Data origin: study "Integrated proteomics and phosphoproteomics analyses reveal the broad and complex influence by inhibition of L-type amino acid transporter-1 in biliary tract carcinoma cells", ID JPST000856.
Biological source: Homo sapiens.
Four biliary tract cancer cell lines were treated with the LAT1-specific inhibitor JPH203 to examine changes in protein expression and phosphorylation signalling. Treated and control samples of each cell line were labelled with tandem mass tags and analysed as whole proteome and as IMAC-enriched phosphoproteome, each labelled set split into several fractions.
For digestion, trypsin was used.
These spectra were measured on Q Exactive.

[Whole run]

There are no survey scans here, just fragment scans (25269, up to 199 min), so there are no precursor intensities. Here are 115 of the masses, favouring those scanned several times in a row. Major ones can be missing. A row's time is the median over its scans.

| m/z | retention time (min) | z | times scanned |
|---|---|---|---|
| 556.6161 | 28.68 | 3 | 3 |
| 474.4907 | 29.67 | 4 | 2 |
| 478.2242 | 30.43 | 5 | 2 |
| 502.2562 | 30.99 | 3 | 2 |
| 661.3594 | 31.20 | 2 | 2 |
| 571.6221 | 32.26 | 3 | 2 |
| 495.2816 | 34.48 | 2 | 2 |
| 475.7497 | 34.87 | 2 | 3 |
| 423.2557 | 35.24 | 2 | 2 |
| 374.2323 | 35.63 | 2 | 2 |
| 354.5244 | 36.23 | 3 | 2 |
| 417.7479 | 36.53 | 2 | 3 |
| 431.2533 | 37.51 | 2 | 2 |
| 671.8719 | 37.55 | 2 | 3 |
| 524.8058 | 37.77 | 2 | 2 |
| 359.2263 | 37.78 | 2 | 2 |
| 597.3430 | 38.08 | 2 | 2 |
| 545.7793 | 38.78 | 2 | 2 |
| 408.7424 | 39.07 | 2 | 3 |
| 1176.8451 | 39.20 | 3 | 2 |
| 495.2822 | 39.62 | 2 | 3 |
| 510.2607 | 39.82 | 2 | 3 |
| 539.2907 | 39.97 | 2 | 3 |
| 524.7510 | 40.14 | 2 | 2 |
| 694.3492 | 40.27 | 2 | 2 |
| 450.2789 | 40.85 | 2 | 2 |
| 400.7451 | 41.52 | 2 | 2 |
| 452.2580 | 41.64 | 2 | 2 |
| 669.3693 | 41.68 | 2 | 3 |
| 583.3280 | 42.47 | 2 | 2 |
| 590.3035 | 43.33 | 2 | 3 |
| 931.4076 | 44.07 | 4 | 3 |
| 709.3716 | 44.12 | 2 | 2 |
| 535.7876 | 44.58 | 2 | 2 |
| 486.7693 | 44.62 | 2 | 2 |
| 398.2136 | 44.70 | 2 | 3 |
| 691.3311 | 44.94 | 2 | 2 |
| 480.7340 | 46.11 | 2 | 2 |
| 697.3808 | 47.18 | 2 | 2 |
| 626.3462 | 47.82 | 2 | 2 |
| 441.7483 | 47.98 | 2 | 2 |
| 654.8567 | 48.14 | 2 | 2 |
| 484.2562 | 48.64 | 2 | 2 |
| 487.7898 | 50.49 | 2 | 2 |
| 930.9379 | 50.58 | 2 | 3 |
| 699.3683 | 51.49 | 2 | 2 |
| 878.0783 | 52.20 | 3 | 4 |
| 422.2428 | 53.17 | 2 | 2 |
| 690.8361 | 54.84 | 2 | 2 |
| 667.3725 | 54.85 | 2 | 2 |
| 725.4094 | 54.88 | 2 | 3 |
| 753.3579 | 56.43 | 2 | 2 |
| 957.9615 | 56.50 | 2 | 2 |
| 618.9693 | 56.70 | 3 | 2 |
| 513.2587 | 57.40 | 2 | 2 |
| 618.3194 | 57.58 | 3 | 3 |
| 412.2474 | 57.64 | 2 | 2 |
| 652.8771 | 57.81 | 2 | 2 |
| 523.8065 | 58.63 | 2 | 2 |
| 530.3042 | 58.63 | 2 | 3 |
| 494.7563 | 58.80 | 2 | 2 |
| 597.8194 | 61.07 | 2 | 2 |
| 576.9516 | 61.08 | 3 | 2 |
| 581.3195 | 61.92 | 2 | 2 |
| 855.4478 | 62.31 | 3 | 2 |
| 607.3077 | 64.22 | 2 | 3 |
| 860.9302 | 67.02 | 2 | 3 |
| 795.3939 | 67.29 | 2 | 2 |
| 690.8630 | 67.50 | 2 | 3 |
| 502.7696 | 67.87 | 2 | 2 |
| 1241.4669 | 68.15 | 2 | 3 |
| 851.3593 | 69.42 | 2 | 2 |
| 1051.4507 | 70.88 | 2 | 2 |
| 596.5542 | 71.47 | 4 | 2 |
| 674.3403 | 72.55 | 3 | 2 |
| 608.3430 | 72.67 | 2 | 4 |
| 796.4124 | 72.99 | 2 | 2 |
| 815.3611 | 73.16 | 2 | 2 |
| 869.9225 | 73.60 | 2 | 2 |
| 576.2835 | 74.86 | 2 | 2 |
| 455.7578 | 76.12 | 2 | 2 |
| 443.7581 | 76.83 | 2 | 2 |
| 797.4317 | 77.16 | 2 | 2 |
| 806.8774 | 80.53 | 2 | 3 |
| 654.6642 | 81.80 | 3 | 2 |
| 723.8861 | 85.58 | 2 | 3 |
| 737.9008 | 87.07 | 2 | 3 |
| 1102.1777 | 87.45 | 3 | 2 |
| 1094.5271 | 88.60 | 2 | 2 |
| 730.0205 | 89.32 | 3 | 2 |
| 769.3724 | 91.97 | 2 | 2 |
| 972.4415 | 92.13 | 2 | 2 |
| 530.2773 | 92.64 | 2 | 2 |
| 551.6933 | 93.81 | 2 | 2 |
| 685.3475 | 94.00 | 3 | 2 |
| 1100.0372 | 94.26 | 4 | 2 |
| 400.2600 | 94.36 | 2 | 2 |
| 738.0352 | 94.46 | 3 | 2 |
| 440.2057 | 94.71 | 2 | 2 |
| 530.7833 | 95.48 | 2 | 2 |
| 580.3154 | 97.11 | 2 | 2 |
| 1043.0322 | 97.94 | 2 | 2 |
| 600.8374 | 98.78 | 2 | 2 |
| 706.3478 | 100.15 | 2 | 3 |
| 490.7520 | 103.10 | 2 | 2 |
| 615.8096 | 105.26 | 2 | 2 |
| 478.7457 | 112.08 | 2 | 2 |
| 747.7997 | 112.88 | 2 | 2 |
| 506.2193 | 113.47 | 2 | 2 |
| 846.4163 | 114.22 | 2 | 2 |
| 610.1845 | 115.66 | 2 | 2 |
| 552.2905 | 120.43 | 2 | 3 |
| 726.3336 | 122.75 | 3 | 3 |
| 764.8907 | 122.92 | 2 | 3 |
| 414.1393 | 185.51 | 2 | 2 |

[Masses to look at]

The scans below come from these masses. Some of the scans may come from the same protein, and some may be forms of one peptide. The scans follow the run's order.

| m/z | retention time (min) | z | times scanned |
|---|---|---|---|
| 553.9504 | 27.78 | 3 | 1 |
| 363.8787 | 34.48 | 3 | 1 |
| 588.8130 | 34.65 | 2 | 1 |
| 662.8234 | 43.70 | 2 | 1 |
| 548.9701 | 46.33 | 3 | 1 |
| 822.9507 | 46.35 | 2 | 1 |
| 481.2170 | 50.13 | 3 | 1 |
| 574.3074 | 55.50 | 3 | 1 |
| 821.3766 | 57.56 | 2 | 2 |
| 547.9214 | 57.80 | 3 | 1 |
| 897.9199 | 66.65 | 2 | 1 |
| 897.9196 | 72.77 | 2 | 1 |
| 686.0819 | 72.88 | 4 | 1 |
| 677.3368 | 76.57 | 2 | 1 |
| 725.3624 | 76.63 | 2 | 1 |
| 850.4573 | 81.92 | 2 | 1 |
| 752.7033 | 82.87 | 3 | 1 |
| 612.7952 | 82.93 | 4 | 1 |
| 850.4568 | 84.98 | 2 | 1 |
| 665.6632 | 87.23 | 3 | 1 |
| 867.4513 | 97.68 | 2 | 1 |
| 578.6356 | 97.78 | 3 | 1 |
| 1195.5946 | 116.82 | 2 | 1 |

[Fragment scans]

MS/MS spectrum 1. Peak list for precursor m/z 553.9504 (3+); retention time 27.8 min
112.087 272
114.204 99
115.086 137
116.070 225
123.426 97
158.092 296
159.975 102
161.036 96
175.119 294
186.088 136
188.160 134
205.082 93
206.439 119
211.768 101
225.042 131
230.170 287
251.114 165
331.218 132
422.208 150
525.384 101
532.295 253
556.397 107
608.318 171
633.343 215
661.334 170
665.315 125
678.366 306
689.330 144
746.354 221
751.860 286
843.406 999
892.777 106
Potential peptides: {"[TMT6plex]-TSNERPGSGQGQGR": "confident"}
Source protein: Smad nuclear-interacting protein 1 (SNIP1, Q8TAD8)
Peaks accounted for: 843.406 y_9 | 158.092 y_1-NH3 | 175.119 y_1 | 230.170 tag ion | 112.087 imm(R-NH3) | 532.295 b_3 | 746.354 y_8 | 633.343 a_4 | 661.334 b_4 | 422.208 y_9++ | 689.330 y_7 | 186.088 internal GQ | 331.218 b_1 | 665.315 y_13++

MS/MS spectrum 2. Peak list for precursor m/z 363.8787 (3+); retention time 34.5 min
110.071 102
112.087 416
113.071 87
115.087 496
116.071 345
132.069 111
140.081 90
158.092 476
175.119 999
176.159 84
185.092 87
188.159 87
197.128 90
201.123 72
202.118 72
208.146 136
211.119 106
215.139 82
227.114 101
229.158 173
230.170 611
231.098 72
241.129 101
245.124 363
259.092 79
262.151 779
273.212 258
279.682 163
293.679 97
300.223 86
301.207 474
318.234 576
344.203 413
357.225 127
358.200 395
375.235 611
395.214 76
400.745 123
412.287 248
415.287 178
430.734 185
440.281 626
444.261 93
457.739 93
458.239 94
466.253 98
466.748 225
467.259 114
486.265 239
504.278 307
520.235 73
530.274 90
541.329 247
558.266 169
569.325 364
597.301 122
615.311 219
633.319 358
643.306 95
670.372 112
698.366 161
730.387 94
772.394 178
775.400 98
Potential peptides: {"[TMT6plex]-AREELSR": "confident"}
Source protein: Epidermal growth factor receptor substrate 15 (EPS15, P42566)
Peaks accounted for: 175.119 y_1 | 262.151 y_2 | 440.281 b_2-NH3 | 230.170 tag ion | 375.235 y_3 | 158.092 y_1-NH3 | 301.207 b_1 | 112.087 imm(R-NH3) | 358.200 b_4++ | 569.325 b_3-NH3 | 245.124 y_2-NH3 | 633.319 y_5 | 504.278 y_4 | 273.212 a_1 | 486.265 y_4-H2O | 615.311 y_5-H2O | 772.394 y_6-NH3 | 229.158 b_2++ | 698.366 b_4-NH3 | 357.225 y_3-H2O | 293.679 b_3++ | 259.092 internal EE | 395.214 y_6++ | 231.098 internal EE-CO | 201.123 internal LS

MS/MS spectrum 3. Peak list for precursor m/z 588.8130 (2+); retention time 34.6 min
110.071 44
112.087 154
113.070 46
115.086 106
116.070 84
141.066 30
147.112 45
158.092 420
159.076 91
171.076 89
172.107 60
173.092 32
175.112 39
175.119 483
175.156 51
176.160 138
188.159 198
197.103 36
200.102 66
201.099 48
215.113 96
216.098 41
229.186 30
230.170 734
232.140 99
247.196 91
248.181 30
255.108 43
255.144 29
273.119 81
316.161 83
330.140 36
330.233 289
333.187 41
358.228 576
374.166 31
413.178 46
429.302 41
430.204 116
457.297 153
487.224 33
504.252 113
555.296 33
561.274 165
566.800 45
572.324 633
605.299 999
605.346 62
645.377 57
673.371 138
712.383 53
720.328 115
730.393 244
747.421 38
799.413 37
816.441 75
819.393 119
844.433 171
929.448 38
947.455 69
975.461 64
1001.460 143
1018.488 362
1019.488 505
Potential peptides: {"[TMT6plex]-QVDTGNTGR": "confident"}
Source protein: Epidermal growth factor receptor substrate 15 (EPS15, P42566)
Peaks accounted for: 605.299 y_6 | 230.170 tag ion | 572.324 b_3 | 358.228 b_1 | 175.119 y_1 | 158.092 y_1-NH3 | 330.233 a_1 | 730.393 b_5 | 844.433 b_6 | 112.087 imm(R-NH3) | 457.297 b_2 | 673.371 b_4 | 819.393 y_8 | 430.204 y_4-NH3 | 720.328 y_7 | 504.252 y_5 | 232.140 y_2 | 215.113 y_2-NH3 | 159.076 internal TG | 316.161 y_3-NH3 | 273.119 internal TGN | 816.441 a_6 | 645.377 a_4 | 712.383 b_5-H2O | 255.108 internal TGN-H2O | 429.302 a_2 | 216.098 internal NT | 333.187 y_3 | 330.140 internal GNTG | 487.224 y_5-NH3 | 555.296 b_3-NH3 | 374.166 internal TGNT | 141.066 internal TG-H2O

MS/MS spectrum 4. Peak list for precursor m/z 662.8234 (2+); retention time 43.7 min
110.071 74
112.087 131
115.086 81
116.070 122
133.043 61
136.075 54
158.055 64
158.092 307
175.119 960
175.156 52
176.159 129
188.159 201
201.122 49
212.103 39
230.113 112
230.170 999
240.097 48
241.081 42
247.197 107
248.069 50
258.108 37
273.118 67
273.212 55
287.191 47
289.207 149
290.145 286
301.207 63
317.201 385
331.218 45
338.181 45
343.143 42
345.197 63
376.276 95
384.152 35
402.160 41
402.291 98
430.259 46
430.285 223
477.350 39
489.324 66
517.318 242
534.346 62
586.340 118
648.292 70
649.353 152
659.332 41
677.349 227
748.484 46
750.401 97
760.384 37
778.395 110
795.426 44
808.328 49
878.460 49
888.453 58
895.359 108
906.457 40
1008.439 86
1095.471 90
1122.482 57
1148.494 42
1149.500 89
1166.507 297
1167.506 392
Potential peptides: {"[TMT6plex]-SLSC[Carbamidomethyl]TQEDR": "confident"}
Source protein: Sodium/hydrogen exchanger 7 (SLC9A7, Q96T83)
Peaks accounted for: 230.170 tag ion | 175.119 y_1 | 317.201 b_1 | 158.092 y_1-NH3 | 290.145 y_2 | 517.318 b_3 | 677.349 b_4 | 430.285 b_2 | 649.353 a_4 | 289.207 a_1 | 112.087 imm(R-NH3) | 230.113 internal TQ | 778.395 b_5 | 895.359 y_7 | 402.291 a_2 | 750.401 a_5 | 1008.439 y_8 | 648.292 y_5 | 273.118 y_2-NH3 | 489.324 a_3 | 133.043 imm(C(cam)) | 248.069 internal SC[Carbamidomethyl] | 878.460 a_6 | 201.122 internal LS | 808.328 y_6 | 240.097 internal QE-H2O | 659.332 b_4-H2O | 402.160 y_3-NH3 | 906.457 b_6 | 212.103 internal TQ-H2O | 258.108 internal QE | 760.384 b_5-H2O

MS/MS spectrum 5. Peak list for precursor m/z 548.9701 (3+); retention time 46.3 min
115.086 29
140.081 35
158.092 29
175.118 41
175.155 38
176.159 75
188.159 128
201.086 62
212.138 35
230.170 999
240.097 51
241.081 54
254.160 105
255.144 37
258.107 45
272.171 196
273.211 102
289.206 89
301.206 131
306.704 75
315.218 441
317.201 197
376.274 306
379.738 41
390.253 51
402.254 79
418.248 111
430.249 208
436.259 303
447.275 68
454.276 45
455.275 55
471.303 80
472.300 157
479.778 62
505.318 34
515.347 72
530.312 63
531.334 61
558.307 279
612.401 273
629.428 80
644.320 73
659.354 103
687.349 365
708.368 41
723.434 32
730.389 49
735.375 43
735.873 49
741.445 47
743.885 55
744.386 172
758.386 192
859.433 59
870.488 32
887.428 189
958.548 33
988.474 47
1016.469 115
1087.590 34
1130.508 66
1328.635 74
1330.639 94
Potential peptides: {"[TMT6plex]-AEQEAEEPRK[TMT6plex]": "confident"}
Source protein: SH2 domain-containing protein 4A (SH2D4A, Q9H788)
Peaks accounted for: 230.170 tag ion | 315.218 y_3++ | 687.349 b_4 | 376.274 y_1 | 558.307 b_3 | 612.401 y_3-NH3 | 430.249 b_2 | 758.386 b_5 | 887.428 b_6 | 301.206 b_1 | 1016.469 b_7 | 254.160 internal PR | 659.354 a_4 | 273.211 a_1 | 629.428 y_3 | 402.254 a_2 | 306.704 y_3-NH3++ | 515.347 y_2-NH3 | 530.312 a_3 | 201.086 internal EA | 479.778 y_6++ | 859.433 a_6 | 240.097 internal EQ-H2O | 730.389 a_5 | 741.445 y_4-NH3 | 988.474 a_7 | 258.107 internal EQ | 379.738 y_4++ | 1087.590 y_7 | 958.548 y_6 | 870.488 y_5-NH3

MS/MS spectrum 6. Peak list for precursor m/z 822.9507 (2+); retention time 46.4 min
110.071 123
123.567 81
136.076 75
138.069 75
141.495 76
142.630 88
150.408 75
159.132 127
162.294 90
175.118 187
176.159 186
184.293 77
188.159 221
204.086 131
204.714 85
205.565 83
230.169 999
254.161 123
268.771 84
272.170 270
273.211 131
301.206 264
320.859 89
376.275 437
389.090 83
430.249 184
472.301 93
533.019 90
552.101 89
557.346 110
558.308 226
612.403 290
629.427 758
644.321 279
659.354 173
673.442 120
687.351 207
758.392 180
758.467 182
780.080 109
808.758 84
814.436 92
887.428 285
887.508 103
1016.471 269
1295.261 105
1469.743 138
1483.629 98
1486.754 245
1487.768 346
Same neutral mass as scan 5, in a different charge state and at about the same time. The peaks in common include that scan's b_2, b_3, b_4, b_5, b_6, b_7, y_1 and y_3.
Potential peptides: {"[TMT6plex]-AEQEAEEPRK[TMT6plex]": "confident"}
Source protein: SH2 domain-containing protein 4A (SH2D4A, Q9H788)
Peaks accounted for: 230.169 tag ion | 629.427 y_3 | 376.275 y_1 | 612.403 y_3-NH3 | 887.428 b_6 | 1016.471 b_7 | 301.206 b_1 | 558.308 b_3 | 687.351 b_4 | 430.249 b_2 | 758.467 y_4 | 758.392 b_5 | 659.354 a_4 | 273.211 a_1 | 887.508 y_5 | 814.436 precursor-NH3++

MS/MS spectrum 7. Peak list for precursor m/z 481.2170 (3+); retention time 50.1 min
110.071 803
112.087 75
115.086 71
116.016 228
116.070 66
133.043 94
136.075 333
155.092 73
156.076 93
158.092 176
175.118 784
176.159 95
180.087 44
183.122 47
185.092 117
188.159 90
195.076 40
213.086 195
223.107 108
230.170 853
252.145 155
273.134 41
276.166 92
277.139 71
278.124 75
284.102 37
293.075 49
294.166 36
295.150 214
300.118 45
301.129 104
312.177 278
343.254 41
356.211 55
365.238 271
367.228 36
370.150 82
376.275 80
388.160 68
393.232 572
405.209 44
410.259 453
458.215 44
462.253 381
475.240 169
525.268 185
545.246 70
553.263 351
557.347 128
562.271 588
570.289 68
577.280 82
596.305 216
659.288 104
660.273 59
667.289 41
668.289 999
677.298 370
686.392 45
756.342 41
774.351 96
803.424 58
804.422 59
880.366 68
Potential peptides: {"[TMT6plex]-YC[Carbamidomethyl]DPDSYHR": "confident"}
Source protein: Splicing factor U2AF 65 kDa subunit (U2AF2, P26368)
Peaks accounted for: 668.289 b_3 | 230.170 tag ion | 110.071 imm(H) | 175.118 y_1 | 562.271 y_4 | 393.232 b_1 | 677.298 y_5 | 553.263 b_2 | 136.075 imm(Y) | 312.177 y_2 | 365.238 a_1 | 295.150 y_2-NH3 | 213.086 internal DP | 525.268 a_2 | 158.092 y_1-NH3 | 475.240 y_3 | 185.092 internal DP-CO | 659.288 y_5-H2O | 301.129 internal YH | 774.351 y_6 | 133.043 imm(C(cam)) | 370.150 internal SYH-H2O | 112.087 imm(R-NH3) | 545.246 y_4-NH3 | 388.160 internal SYH | 880.366 b_5 | 660.273 y_5-NH3 | 300.118 internal PDS | 458.215 y_3-NH3 | 756.342 y_6-H2O | 273.134 internal YH-CO | 294.166 y_2-H2O

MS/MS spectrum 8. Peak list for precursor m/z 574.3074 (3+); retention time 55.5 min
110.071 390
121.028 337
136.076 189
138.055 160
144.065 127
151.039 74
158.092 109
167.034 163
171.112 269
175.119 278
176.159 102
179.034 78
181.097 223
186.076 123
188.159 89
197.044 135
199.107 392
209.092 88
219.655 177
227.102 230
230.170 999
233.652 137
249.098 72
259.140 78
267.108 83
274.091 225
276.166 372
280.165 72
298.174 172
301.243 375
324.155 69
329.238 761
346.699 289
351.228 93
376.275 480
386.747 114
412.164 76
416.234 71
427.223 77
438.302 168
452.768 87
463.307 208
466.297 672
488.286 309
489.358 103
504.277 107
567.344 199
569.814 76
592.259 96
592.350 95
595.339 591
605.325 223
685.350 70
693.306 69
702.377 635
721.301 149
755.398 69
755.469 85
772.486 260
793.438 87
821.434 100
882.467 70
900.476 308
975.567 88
Potential peptides: {"[TMT6plex]-VHEPEPTPTVETR": "confident"}
Source protein: Monocarboxylate transporter 8 (SLC16A2, P36021)
Peaks accounted for: 230.170 tag ion | 329.238 b_1 | 466.297 b_2 | 702.377 y_6 | 595.339 b_3 | 199.107 internal PT | 110.071 imm(H) | 301.243 a_1 | 276.166 y_2 | 900.476 y_8 | 346.699 b_4++ | 175.119 y_1 | 171.112 internal PT-CO | 227.102 internal EP | 181.097 internal PT-H2O | 605.325 y_5 | 567.344 a_3 | 298.174 b_3++ | 438.302 a_2 | 233.652 b_2++ | 158.092 y_1-NH3 | 504.277 y_4 | 821.434 b_5 | 209.092 internal EP-H2O | 793.438 a_5 | 267.108 internal HE | 259.140 y_2-NH3 | 249.098 internal HE-H2O | 685.350 y_6-NH3 | 882.467 y_8-H2O | 324.155 internal PEP

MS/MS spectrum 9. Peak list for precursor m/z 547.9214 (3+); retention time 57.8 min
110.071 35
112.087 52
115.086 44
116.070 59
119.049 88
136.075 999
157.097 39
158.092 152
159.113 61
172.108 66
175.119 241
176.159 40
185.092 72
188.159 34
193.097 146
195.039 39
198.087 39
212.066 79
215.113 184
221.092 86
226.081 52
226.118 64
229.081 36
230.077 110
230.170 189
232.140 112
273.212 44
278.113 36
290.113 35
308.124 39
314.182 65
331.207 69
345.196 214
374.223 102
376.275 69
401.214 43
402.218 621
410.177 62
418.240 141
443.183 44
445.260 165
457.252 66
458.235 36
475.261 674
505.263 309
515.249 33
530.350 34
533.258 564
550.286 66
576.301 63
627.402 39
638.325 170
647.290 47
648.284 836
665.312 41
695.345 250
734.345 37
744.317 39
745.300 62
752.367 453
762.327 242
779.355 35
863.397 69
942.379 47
Potential peptides: {"[TMT6plex]-DGMDNQGGYGSVGR": "confident"}
Source protein: Heterogeneous nuclear ribonucleoprotein H3 (HNRNPH3, P31942)
Peaks accounted for: 136.075 imm(Y) | 648.284 b_4 | 475.261 y_5 | 402.218 b_2 | 533.258 b_3 | 752.367 y_8 | 505.263 a_3 | 695.345 y_7 | 762.327 b_5 | 175.119 y_1 | 345.196 b_1 | 230.170 tag ion | 215.113 y_2-NH3 | 638.325 y_6 | 158.092 y_1-NH3 | 193.097 internal GY-CO | 418.240 y_4 | 232.140 y_2 | 230.077 internal DN | 374.223 a_2 | 221.092 internal GY | 331.207 y_3 | 863.397 y_9-NH3 | 457.252 y_5-H2O | 314.182 y_3-NH3 | 745.300 b_5-NH3 | 112.087 imm(R-NH3) | 401.214 y_4-NH3 | 308.124 internal YGS | 157.097 internal VG | 744.317 b_5-H2O | 458.235 y_5-NH3 | 278.113 internal GGY | 290.113 internal YGS-H2O | 515.249 b_3-H2O

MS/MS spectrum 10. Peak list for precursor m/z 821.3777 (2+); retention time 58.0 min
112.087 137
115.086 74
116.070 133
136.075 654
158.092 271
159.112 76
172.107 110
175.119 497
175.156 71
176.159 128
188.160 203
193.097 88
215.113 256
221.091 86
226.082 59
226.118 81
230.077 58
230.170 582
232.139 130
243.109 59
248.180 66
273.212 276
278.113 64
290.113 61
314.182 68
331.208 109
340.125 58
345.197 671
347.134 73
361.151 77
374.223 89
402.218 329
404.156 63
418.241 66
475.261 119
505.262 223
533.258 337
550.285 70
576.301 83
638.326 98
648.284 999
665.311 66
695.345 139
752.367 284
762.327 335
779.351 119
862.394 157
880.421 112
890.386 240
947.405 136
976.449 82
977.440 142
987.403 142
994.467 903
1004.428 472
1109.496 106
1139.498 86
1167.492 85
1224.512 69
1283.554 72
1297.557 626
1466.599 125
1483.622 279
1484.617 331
Same neutral mass as scan 9, in a different charge state and at about the same time. Shared peaks include scan 9's y_1, y_2, y_3, y_4, y_5, y_6, y_7 and y_8.
Potential peptides: {"[TMT6plex]-DGMDNQGGYGSVGR": "confident"}
Source protein: Heterogeneous nuclear ribonucleoprotein H3 (HNRNPH3, P31942)
Peaks accounted for: 648.284 b_4 | 994.467 y_10 | 345.197 b_1 | 136.075 imm(Y) | 1297.557 y_13 | 230.170 tag ion | 175.119 y_1 | 1004.428 b_8 | 533.258 b_3 | 762.327 b_5 | 402.218 b_2 | 752.367 y_8 | 158.092 y_1-NH3 | 215.113 y_2-NH3 | 890.386 b_6 | 505.262 a_3 | 862.394 a_6 | 987.403 b_8-NH3 | 977.440 y_10-NH3 | 695.345 y_7 | 112.087 imm(R-NH3) | 947.405 b_7 | 232.139 y_2 | 475.261 y_5 | 880.421 y_9 | 331.208 y_3 | 1109.496 y_11 | 638.326 y_6 | 374.223 a_2 | 193.097 internal GY-CO | 1139.498 a_9 | 221.091 internal GY | 1167.492 b_9 | 976.449 y_10-H2O | 1224.512 b_10 | 314.182 y_3-NH3 | 418.241 y_4 | 278.113 internal GGY | 243.109 internal NQ | 230.077 internal DN

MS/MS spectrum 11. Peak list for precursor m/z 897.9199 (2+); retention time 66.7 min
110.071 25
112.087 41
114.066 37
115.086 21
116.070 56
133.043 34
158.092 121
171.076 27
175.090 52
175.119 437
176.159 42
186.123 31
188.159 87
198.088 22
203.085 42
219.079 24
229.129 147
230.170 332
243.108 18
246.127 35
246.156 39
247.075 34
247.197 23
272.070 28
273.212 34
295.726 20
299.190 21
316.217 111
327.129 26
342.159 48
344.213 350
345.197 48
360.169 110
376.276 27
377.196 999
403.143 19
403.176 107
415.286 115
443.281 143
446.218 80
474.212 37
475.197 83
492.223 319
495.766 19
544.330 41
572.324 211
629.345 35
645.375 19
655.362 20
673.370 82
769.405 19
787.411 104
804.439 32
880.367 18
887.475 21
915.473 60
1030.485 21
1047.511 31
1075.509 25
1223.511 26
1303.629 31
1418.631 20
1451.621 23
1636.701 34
Potential peptides: {"[TMT6plex]-NVETNQC[Carbamidomethyl]LDN[Deamidated]MAR": "confident"}
Source protein: Polypeptide N-acetylgalactosaminyltransferase 1 (GALNT1, Q10472)
Peaks accounted for: 377.196 y_3 | 175.119 y_1 | 344.213 b_1 | 230.170 tag ion | 492.223 y_4 | 572.324 b_3 | 229.129 y_2-NH3 | 443.281 b_2 | 158.092 y_1-NH3 | 415.286 a_2 | 316.217 a_1 | 360.169 y_3-NH3 | 787.411 b_5 | 475.197 y_4-NH3 | 673.370 b_4 | 915.473 b_6 | 175.090 internal MA-CO | 203.085 internal MA | 544.330 a_3 | 112.087 imm(R-NH3) | 246.156 y_2 | 474.212 y_4-H2O | 247.075 internal N[Deamidated]M | 133.043 imm(C(cam)) | 1047.511 a_7 | 1223.511 y_10 | 1075.509 b_7 | 219.079 internal N[Deamidated]M-CO | 1451.621 y_12 | 887.475 a_6 | 655.362 b_4-H2O | 1418.631 b_10 | 769.405 b_5-H2O | 645.375 a_4 | 243.108 internal NQ | 880.367 y_7

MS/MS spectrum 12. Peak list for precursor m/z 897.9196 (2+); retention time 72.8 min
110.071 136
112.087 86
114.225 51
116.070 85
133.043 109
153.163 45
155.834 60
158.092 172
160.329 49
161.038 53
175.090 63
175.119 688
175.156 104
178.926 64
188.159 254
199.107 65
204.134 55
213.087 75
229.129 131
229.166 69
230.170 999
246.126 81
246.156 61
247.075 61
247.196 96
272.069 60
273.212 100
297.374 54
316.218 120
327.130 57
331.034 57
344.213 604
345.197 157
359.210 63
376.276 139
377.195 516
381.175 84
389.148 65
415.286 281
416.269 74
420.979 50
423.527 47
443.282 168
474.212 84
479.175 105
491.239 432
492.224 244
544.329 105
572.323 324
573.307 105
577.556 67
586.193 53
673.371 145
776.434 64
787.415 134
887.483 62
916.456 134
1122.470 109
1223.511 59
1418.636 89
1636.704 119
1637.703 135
The same precursor as scan 11, but 6 min later. A modification may sit on another residue here, which would move the fragments between the two sites. Shared peaks include that scan's b_3, b_4, b_5, b_10, y_1, y_2, y_3 and y_10.
Potential peptides: {"[TMT6plex]-NVETNQ[Deamidated]C[Carbamidomethyl]LDNMAR": "possible", "[TMT6plex]-NVETNQC[Carbamidomethyl]LDN[Deamidated]MAR": "possible"}
These differ only in where the modification sits.
Source protein: Polypeptide N-acetylgalactosaminyltransferase 1 (GALNT1, Q10472)
Peaks accounted for, taking the likeliest candidate: 230.170 tag ion | 175.119 y_1 | 344.213 b_1 | 377.195 y_3 | 491.239 y_4 | 572.323 b_3 | 415.286 a_2 | 158.092 y_1-NH3 | 443.282 b_2 | 673.371 b_4 | 787.415 b_5 | 916.456 b_6 | 229.129 y_2-NH3 | 316.218 a_1 | 1122.470 y_9 | 133.043 imm(C(cam)) | 544.329 a_3 | 1418.636 b_10 | 112.087 imm(R-NH3) | 474.212 y_4-NH3 | 389.148 internal C[Carbamidomethyl]LD | 246.156 y_2 | 1223.511 y_10

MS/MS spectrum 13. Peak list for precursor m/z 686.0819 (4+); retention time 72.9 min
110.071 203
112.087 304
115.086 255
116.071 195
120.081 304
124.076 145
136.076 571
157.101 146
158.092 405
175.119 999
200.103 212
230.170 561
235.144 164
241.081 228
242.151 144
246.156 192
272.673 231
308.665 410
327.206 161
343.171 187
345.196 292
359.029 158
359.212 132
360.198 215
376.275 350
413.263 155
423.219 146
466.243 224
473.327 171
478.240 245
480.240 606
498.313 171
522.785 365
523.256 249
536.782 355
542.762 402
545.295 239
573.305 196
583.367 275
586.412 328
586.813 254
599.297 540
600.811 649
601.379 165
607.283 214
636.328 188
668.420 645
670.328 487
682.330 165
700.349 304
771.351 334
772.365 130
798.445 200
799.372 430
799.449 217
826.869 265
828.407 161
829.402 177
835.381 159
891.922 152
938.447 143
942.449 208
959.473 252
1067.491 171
Potential peptides: {"[TMT6plex]-DRDTQNLQAQEEEREFYNAR": "confident"}
Source protein: Smad nuclear-interacting protein 1 (SNIP1, Q8TAD8)
Peaks accounted for: 175.119 y_1 | 600.811 b_8++ | 480.240 b_6++ | 136.076 imm(Y) | 230.170 tag ion | 599.297 b_3-NH3 | 670.328 y_5 | 799.372 y_6 | 308.665 b_3++ | 158.092 y_1-NH3 | 542.762 y_8++ | 536.782 b_7++ | 771.351 y_12++ | 112.087 imm(R-NH3) | 120.081 imm(F) | 345.196 b_1 | 826.869 y_13-NH3++ | 959.473 b_6 | 523.256 y_4 | 478.240 y_7++ | 360.198 y_3 | 607.283 y_9++ | 200.103 internal QA | 942.449 b_6-NH3 | 246.156 y_2 | 636.328 b_9++ | 343.171 y_3-NH3 | 829.402 b_12++ | 1067.491 y_8-NH3 | 828.407 b_5-NH3 | 835.381 y_13++ | 891.922 y_14++ | 423.219 b_5++ | 242.151 internal LQ | 938.447 y_7-NH3

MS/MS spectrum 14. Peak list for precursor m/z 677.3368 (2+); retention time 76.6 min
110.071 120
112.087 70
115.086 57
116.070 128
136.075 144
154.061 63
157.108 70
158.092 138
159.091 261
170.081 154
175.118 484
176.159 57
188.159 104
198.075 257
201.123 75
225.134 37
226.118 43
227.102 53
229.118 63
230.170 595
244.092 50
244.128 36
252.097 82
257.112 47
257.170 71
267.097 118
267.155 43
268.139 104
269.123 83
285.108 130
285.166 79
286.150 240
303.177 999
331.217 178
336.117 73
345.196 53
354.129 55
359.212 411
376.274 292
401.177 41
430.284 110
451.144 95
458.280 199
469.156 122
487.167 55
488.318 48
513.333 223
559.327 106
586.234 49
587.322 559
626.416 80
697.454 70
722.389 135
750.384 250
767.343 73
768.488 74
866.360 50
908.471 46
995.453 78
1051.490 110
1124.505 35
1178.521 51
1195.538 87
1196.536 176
Potential peptides: {"[TMT6plex]-EVEYWDQR": "confident"}
Source protein: EEF1A lysine methyltransferase 4 (EEF1AKMT4, P0DPD7) (or a close relative)
Peaks accounted for: 303.177 y_2 | 230.170 tag ion | 587.322 b_3 | 175.118 y_1 | 359.212 b_1 | 159.091 imm(W) | 750.384 b_4 | 286.150 y_2-NH3 | 458.280 b_2 | 331.217 a_1 | 136.075 imm(Y) | 158.092 y_1-NH3 | 722.389 a_4 | 430.284 a_2 | 1051.490 b_6 | 559.327 a_3 | 285.166 y_2-H2O | 995.453 y_7 | 201.123 internal VE-CO | 767.343 y_5 | 112.087 imm(R-NH3) | 157.108 y_1-H2O | 229.118 internal VE | 244.092 internal DQ | 401.177 y_3-NH3

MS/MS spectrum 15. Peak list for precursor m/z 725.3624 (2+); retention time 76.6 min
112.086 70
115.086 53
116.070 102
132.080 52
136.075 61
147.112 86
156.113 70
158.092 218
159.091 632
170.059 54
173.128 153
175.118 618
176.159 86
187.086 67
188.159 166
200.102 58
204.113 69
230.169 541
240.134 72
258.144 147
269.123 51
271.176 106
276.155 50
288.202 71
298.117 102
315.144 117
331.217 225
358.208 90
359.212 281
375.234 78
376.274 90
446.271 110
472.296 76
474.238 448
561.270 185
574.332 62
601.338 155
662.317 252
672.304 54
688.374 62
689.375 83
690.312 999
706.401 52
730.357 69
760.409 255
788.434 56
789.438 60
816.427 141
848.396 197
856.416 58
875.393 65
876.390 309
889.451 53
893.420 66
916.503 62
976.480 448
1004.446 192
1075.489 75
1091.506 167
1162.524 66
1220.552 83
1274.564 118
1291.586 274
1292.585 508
Potential peptides: {"[TMT6plex]-EDSEWQASLR": "confident"}
Source protein: SH2 domain-containing protein 4A (SH2D4A, Q9H788)
Peaks accounted for: 690.312 b_4 | 159.091 imm(W) | 175.118 y_1 | 230.169 tag ion | 474.238 b_2 | 976.480 y_8 | 876.390 b_5 | 359.212 b_1 | 760.409 y_6 | 662.317 a_4 | 331.217 a_1 | 158.092 y_1-NH3 | 848.396 a_5 | 1004.446 b_6 | 561.270 b_3 | 1091.506 y_9 | 315.144 internal WQ | 446.271 y_4 | 271.176 y_2-NH3 | 358.208 y_3-NH3 | 375.234 y_3 | 1075.489 b_7 | 288.202 y_2 | 112.086 imm(R-NH3) | 1162.524 b_8 | 574.332 y_5 | 200.102 internal QA | 672.304 b_4-H2O | 889.451 y_7

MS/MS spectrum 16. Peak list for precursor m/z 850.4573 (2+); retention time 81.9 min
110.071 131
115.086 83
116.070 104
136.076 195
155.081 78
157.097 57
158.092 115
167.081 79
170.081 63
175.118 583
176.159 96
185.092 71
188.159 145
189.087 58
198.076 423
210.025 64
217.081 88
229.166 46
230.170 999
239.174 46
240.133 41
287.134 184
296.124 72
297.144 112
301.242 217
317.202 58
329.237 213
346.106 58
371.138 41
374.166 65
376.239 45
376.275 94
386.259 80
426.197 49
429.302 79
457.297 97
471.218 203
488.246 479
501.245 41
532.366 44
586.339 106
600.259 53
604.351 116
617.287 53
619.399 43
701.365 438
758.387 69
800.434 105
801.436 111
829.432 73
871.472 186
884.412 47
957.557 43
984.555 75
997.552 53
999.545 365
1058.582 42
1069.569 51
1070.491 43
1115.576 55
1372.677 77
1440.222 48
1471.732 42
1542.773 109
Potential peptides: {"[TMT6plex]-VGAEN[Deamidated]VAIVEPSER": "confident"}
Source protein: Sulfide:quinone oxidoreductase, mitochondrial (SQOR, Q9Y6N5)
Peaks accounted for: 230.170 tag ion | 175.118 y_1 | 488.246 y_4 | 701.365 b_5 | 999.545 y_9 | 301.242 a_1 | 329.237 b_1 | 471.218 y_4-NH3 | 871.472 b_7 | 287.134 y_2-NH3 | 158.092 y_1-NH3 | 586.339 b_4 | 800.434 b_6 | 457.297 b_3 | 217.081 internal SE | 386.259 b_2 | 429.302 a_3 | 167.081 internal PS-H2O | 984.555 b_8 | 185.092 internal PS | 374.166 y_3-NH3 | 189.087 internal SE-CO | 157.097 internal PS-CO | 600.259 y_5-NH3 | 617.287 y_5

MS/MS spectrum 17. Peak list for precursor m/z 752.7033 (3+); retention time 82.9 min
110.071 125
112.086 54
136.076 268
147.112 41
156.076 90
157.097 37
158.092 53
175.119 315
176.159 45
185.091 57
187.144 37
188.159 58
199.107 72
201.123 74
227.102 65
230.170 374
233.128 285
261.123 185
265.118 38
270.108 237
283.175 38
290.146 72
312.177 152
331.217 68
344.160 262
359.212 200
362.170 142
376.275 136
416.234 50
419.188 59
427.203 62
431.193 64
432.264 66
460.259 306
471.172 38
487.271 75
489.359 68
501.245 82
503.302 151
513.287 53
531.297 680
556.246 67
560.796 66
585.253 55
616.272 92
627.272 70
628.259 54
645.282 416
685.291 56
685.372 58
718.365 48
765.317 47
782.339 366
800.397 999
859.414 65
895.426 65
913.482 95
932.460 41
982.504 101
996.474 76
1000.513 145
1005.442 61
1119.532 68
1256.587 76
Potential peptides: {"[TMT6plex]-ETAPGDISPYTIPEEDRH": "confident"}
Source protein: Importin-7 (IPO7, O95373)
Peaks accounted for: 800.397 b_6 | 531.297 b_3 | 230.170 tag ion | 782.339 y_6 | 460.259 b_2 | 233.128 internal PY-CO | 136.076 imm(Y) | 344.160 internal PYT-H2O | 270.108 internal PGD | 359.212 b_1 | 261.123 internal PY | 312.177 y_2 | 503.302 a_3 | 1000.513 b_8 | 362.170 internal PYT | 110.071 imm(H) | 982.504 b_8-H2O | 913.482 b_7 | 156.076 y_1 | 996.474 y_8 | 1256.587 y_10 | 201.123 internal IS | 199.107 internal PE-CO | 627.272 internal PEEDR | 331.217 a_1 | 556.246 y_4 | 432.264 a_2 | 895.426 y_7 | 227.102 internal PE | 427.203 y_3 | 685.372 b_5 | 185.091 internal SP | 685.291 y_5 | 112.086 imm(R-NH3) | 513.287 b_3-H2O | 765.317 y_6-NH3 | 471.172 internal PEED | 265.118 internal YT | 157.097 internal SP-CO

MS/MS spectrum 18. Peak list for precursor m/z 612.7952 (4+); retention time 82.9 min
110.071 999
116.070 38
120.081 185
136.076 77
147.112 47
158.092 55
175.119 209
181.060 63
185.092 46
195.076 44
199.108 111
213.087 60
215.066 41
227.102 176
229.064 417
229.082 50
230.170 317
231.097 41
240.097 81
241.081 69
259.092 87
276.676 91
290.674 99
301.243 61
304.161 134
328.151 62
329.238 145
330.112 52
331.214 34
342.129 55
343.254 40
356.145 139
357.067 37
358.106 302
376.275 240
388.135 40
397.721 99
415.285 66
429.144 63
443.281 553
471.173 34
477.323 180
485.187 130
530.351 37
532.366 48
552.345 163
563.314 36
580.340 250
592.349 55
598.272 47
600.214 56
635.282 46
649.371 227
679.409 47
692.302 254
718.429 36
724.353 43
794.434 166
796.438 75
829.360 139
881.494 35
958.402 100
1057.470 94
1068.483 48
Potential peptides: {"[TMT6plex]-VNHVDPEEEIVEHGAMEER": "confident"}
Source protein: Sperm-associated antigen 5 (SPAG5, Q96R06)
Peaks accounted for: 110.071 imm(H) | 443.281 b_2 | 230.170 tag ion | 692.302 y_6 | 580.340 b_3 | 175.119 y_1 | 227.102 internal PE | 794.434 b_5 | 552.345 a_3 | 329.238 b_1 | 829.360 y_7 | 356.145 internal PEE | 304.161 y_2 | 485.187 internal PEEE | 199.108 internal PE-CO | 958.402 y_8 | 397.721 b_5++ | 290.674 b_3++ | 1057.470 y_9 | 259.092 internal EE | 241.081 internal EE-H2O | 415.285 a_2 | 301.243 a_1 | 213.087 internal DP | 342.129 internal DPE | 158.092 y_1-NH3 | 598.272 internal PEEEI | 679.409 b_4 | 185.092 internal DP-CO | 635.282 y_5 | 231.097 internal EE-CO | 388.135 internal EEE | 563.314 b_3-NH3 | 471.173 internal DPEE

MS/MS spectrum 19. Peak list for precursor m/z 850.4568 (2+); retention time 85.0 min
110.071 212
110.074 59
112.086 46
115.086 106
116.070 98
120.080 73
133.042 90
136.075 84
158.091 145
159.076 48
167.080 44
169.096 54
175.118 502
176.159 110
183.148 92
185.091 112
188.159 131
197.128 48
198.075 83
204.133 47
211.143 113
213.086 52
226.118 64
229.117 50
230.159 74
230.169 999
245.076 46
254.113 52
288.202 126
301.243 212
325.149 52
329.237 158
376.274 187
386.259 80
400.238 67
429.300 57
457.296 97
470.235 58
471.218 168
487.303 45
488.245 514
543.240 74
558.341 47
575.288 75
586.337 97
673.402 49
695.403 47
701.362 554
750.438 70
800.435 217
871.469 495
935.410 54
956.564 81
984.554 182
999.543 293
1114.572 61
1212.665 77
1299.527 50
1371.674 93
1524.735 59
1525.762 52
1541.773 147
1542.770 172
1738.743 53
Same precursor as scan 16, but 3 min later. Shared peaks include that scan's b_4, b_5, b_6, b_7, b_8, y_1, y_4 and y_9.
Potential peptides: {"[TMT6plex]-VGAEN[Deamidated]VAIVEPSER": "confident"}
Source protein: Sulfide:quinone oxidoreductase, mitochondrial (SQOR, Q9Y6N5)
Peaks accounted for: 230.169 tag ion | 701.362 b_5 | 488.245 y_4 | 175.118 y_1 | 871.469 b_7 | 999.543 y_9 | 800.435 b_6 | 301.243 a_1 | 984.554 b_8 | 471.218 y_4-NH3 | 329.237 b_1 | 158.091 y_1-NH3 | 185.091 internal PS | 457.296 b_3 | 586.337 b_4 | 1371.674 y_13 | 956.564 a_8 | 386.259 b_2 | 1212.665 b_10 | 1114.572 y_10 | 470.235 y_4-H2O | 429.300 a_3 | 229.117 internal VE | 558.341 a_4 | 245.076 internal EN[Deamidated] | 112.086 imm(R-NH3) | 167.080 internal PS-H2O

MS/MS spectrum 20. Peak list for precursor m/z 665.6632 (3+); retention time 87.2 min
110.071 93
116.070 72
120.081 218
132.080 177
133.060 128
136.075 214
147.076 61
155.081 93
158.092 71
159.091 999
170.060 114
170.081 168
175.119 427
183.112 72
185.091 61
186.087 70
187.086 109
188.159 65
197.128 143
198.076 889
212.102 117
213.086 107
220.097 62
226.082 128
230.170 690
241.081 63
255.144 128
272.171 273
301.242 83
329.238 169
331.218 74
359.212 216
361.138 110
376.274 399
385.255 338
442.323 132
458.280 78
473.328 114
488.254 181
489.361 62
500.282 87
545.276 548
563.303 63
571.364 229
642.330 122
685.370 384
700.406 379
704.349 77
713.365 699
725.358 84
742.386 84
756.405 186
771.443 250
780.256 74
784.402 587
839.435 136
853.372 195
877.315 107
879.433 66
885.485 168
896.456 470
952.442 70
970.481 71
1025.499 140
Potential peptides: {"[TMT6plex]-EEGPAAWEGPNQDLPR": "confident"}
Source protein: CUE domain-containing protein 2 (CUEDC2, Q9H467)
Peaks accounted for: 159.091 imm(W) | 713.365 b_5 | 230.170 tag ion | 784.402 b_6 | 545.276 b_3 | 896.456 y_8 | 175.119 y_1 | 685.370 a_5 | 385.255 y_3 | 272.171 y_2 | 359.212 b_1 | 756.405 a_6 | 488.254 b_2 | 1025.499 y_9 | 839.435 y_7 | 255.144 y_2-NH3 | 642.330 b_4 | 212.102 internal PN | 155.081 internal GP | 500.282 y_4 | 742.386 y_6 | 725.358 y_6-NH3 | 331.218 a_1 | 970.481 b_7 | 158.092 y_1-NH3 | 879.433 y_8-NH3

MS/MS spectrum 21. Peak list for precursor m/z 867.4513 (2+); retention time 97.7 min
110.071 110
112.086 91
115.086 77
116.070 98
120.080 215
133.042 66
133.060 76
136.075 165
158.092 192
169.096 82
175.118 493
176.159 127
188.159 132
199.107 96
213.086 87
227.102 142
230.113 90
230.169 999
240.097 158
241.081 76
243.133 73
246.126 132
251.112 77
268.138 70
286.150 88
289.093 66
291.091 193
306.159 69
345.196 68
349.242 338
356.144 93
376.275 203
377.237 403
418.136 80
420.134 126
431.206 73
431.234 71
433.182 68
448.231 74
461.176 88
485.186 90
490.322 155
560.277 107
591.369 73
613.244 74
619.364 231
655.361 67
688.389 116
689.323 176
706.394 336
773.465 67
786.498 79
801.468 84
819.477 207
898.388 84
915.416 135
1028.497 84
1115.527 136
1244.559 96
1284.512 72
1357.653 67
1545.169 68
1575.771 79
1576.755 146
Potential peptides: {"[TMT6plex]-FLESLPEEEQQR": "confident"}
Source protein: Nucleolar transcription factor 1 (UBTF, P17480)
Peaks accounted for: 230.169 tag ion | 175.118 y_1 | 377.237 b_1 | 349.242 a_1 | 706.394 b_4 | 619.364 b_3 | 120.080 imm(F) | 819.477 b_5 | 158.092 y_1-NH3 | 689.323 y_5 | 490.322 b_2 | 227.102 internal PE | 1115.527 y_9 | 915.416 y_7 | 688.389 b_4-H2O | 560.277 y_4 | 199.107 internal PE-CO | 356.144 internal PEE | 112.086 imm(R-NH3) | 485.186 internal PEEE | 286.150 y_2-NH3 | 1028.497 y_8 | 801.468 b_5-H2O | 898.388 y_7-NH3 | 613.244 internal PEEEQ | 243.133 internal LE | 591.369 a_3 | 431.234 y_3 | 1357.653 y_11

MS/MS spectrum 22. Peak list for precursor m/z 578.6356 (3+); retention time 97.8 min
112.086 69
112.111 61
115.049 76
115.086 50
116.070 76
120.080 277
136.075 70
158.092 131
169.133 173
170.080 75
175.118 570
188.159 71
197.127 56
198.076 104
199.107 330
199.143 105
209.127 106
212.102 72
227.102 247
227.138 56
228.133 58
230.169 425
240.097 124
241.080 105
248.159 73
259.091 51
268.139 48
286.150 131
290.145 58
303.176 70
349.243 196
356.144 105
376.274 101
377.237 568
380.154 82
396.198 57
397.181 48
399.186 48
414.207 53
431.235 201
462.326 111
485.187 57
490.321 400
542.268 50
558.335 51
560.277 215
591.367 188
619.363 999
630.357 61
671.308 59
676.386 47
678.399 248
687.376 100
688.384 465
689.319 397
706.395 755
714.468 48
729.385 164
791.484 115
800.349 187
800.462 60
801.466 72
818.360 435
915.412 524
Same neutral mass as scan 21, in a different charge state and at about the same time. The peaks in common include that scan's b_2, b_3, b_4, y_1, y_3, y_4, y_5 and y_7.
Potential peptides: {"[TMT6plex]-FLESLPEEEQQR": "confident"}
Source protein: Nucleolar transcription factor 1 (UBTF, P17480)
Peaks accounted for: 619.363 b_3 | 706.395 b_4 | 175.118 y_1 | 377.237 b_1 | 915.412 y_7 | 688.384 b_4-H2O | 818.360 y_6 | 230.169 tag ion | 490.321 b_2 | 689.319 y_5 | 199.107 internal PE-CO | 120.080 imm(F) | 678.399 a_4 | 227.102 internal PE | 560.277 y_4 | 431.235 y_3 | 349.243 a_1 | 591.367 a_3 | 800.349 y_6-H2O | 158.092 y_1-NH3 | 286.150 y_2-NH3 | 462.326 a_2 | 241.080 internal EE-H2O | 356.144 internal PEE | 801.466 b_5-H2O | 303.176 y_2 | 112.086 imm(R-NH3) | 671.308 y_5-H2O | 485.187 internal PEEE | 414.207 y_3-NH3 | 259.091 internal EE | 542.268 y_4-H2O

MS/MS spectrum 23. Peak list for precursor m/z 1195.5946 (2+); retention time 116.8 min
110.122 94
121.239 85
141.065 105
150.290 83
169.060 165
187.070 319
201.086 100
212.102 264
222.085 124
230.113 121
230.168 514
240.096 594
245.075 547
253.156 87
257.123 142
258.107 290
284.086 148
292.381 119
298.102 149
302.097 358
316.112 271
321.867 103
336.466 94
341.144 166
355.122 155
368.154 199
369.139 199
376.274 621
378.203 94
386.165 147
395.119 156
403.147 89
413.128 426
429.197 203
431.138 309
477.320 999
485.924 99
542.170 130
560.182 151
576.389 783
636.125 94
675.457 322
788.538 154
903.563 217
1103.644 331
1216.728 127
Potential peptides: {"[Acetyl]-SGEDEQQEQTIAEDLVVTK[TMT6plex]": "confident"}
Source protein: Proliferation-associated protein 2G4 (PA2G4, Q9UQ80)
Peaks accounted for: 477.320 y_2 | 576.389 y_3 | 376.274 y_1 | 240.096 internal EQ-H2O | 245.075 internal ED | 230.168 tag ion | 413.128 b_4-H2O | 302.097 internal GED | 1103.644 y_8 | 675.457 y_4 | 187.070 b_2 | 431.138 b_4 | 258.107 internal EQ | 316.112 b_3 | 212.102 internal QT-H2O | 903.563 y_6 | 429.197 internal IAED | 368.154 internal EQQ-H2O | 169.060 b_2-H2O | 788.538 y_5 | 560.182 b_5 | 298.102 b_3-H2O | 284.086 internal GED-H2O | 386.165 internal EQQ | 257.123 internal QQ | 542.170 b_5-H2O | 1216.728 y_9 | 230.113 internal QT | 201.086 internal AE | 403.147 a_4

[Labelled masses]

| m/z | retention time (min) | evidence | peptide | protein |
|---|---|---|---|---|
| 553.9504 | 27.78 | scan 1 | [TMT6plex]-TSNERPGSGQGQGR | SNIP1 |
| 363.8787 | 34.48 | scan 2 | [TMT6plex]-AREELSR | EPS15 |
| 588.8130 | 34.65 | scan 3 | [TMT6plex]-QVDTGNTGR | EPS15 |
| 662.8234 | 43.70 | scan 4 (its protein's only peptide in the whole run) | [TMT6plex]-SLSC[Carbamidomethyl]TQEDR | SLC9A7 (rests on one peptide) |
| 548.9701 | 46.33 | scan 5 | [TMT6plex]-AEQEAEEPRK[TMT6plex] | SH2D4A |
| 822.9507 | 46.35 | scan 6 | [TMT6plex]-AEQEAEEPRK[TMT6plex] | SH2D4A |
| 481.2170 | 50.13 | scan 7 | [TMT6plex]-YC[Carbamidomethyl]DPDSYHR | U2AF2 |
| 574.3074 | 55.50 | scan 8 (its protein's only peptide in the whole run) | [TMT6plex]-VHEPEPTPTVETR | SLC16A2 (rests on one peptide) |
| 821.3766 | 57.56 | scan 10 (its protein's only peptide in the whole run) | [TMT6plex]-DGMDNQGGYGSVGR | HNRNPH3 (rests on one peptide) |
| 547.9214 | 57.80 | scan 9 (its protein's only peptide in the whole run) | [TMT6plex]-DGMDNQGGYGSVGR | HNRNPH3 (rests on one peptide) |
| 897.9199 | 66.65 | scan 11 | [TMT6plex]-NVETNQC[Carbamidomethyl]LDN[Deamidated]MAR | GALNT1 |
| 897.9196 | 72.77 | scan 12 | [TMT6plex]-NVETNQ[Deamidated]C[Carbamidomethyl]LDNMAR (site uncertain) | GALNT1 |
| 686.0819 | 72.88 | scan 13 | [TMT6plex]-DRDTQNLQAQEEEREFYNAR | SNIP1 |
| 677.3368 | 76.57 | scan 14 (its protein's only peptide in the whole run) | [TMT6plex]-EVEYWDQR | EEF1AKMT4 (or a close relative) (rests on one peptide) |
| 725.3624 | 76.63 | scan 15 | [TMT6plex]-EDSEWQASLR | SH2D4A |
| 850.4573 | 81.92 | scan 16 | [TMT6plex]-VGAEN[Deamidated]VAIVEPSER | SQOR |
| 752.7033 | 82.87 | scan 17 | [TMT6plex]-ETAPGDISPYTIPEEDRH | IPO7 |
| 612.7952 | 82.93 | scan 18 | [TMT6plex]-VNHVDPEEEIVEHGAMEER | SPAG5 |
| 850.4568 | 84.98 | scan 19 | [TMT6plex]-VGAEN[Deamidated]VAIVEPSER | SQOR |
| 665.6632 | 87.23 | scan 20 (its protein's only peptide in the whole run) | [TMT6plex]-EEGPAAWEGPNQDLPR | CUEDC2 (rests on one peptide) |
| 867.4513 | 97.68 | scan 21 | [TMT6plex]-FLESLPEEEQQR | UBTF |
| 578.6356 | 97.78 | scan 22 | [TMT6plex]-FLESLPEEEQQR | UBTF |
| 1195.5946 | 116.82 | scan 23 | [Acetyl]-SGEDEQQEQTIAEDLVVTK[TMT6plex] | PA2G4 |

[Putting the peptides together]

- Scans 1 and 13: 2 peptides of Smad nuclear-interacting protein 1 (SNIP1, Q8TAD8). These scans cover residues 152-185 of its 396 residues.
- Scans 2 and 3: 2 peptides of Epidermal growth factor receptor substrate 15 (EPS15, P42566). These scans cover residues 25-33 and 450-456 of its 896 residues.
- Scans 5, 6 and 15: 2 peptides of SH2 domain-containing protein 4A (SH2D4A, Q9H788). These scans cover residues 106-115 and 228-237 of its 454 residues.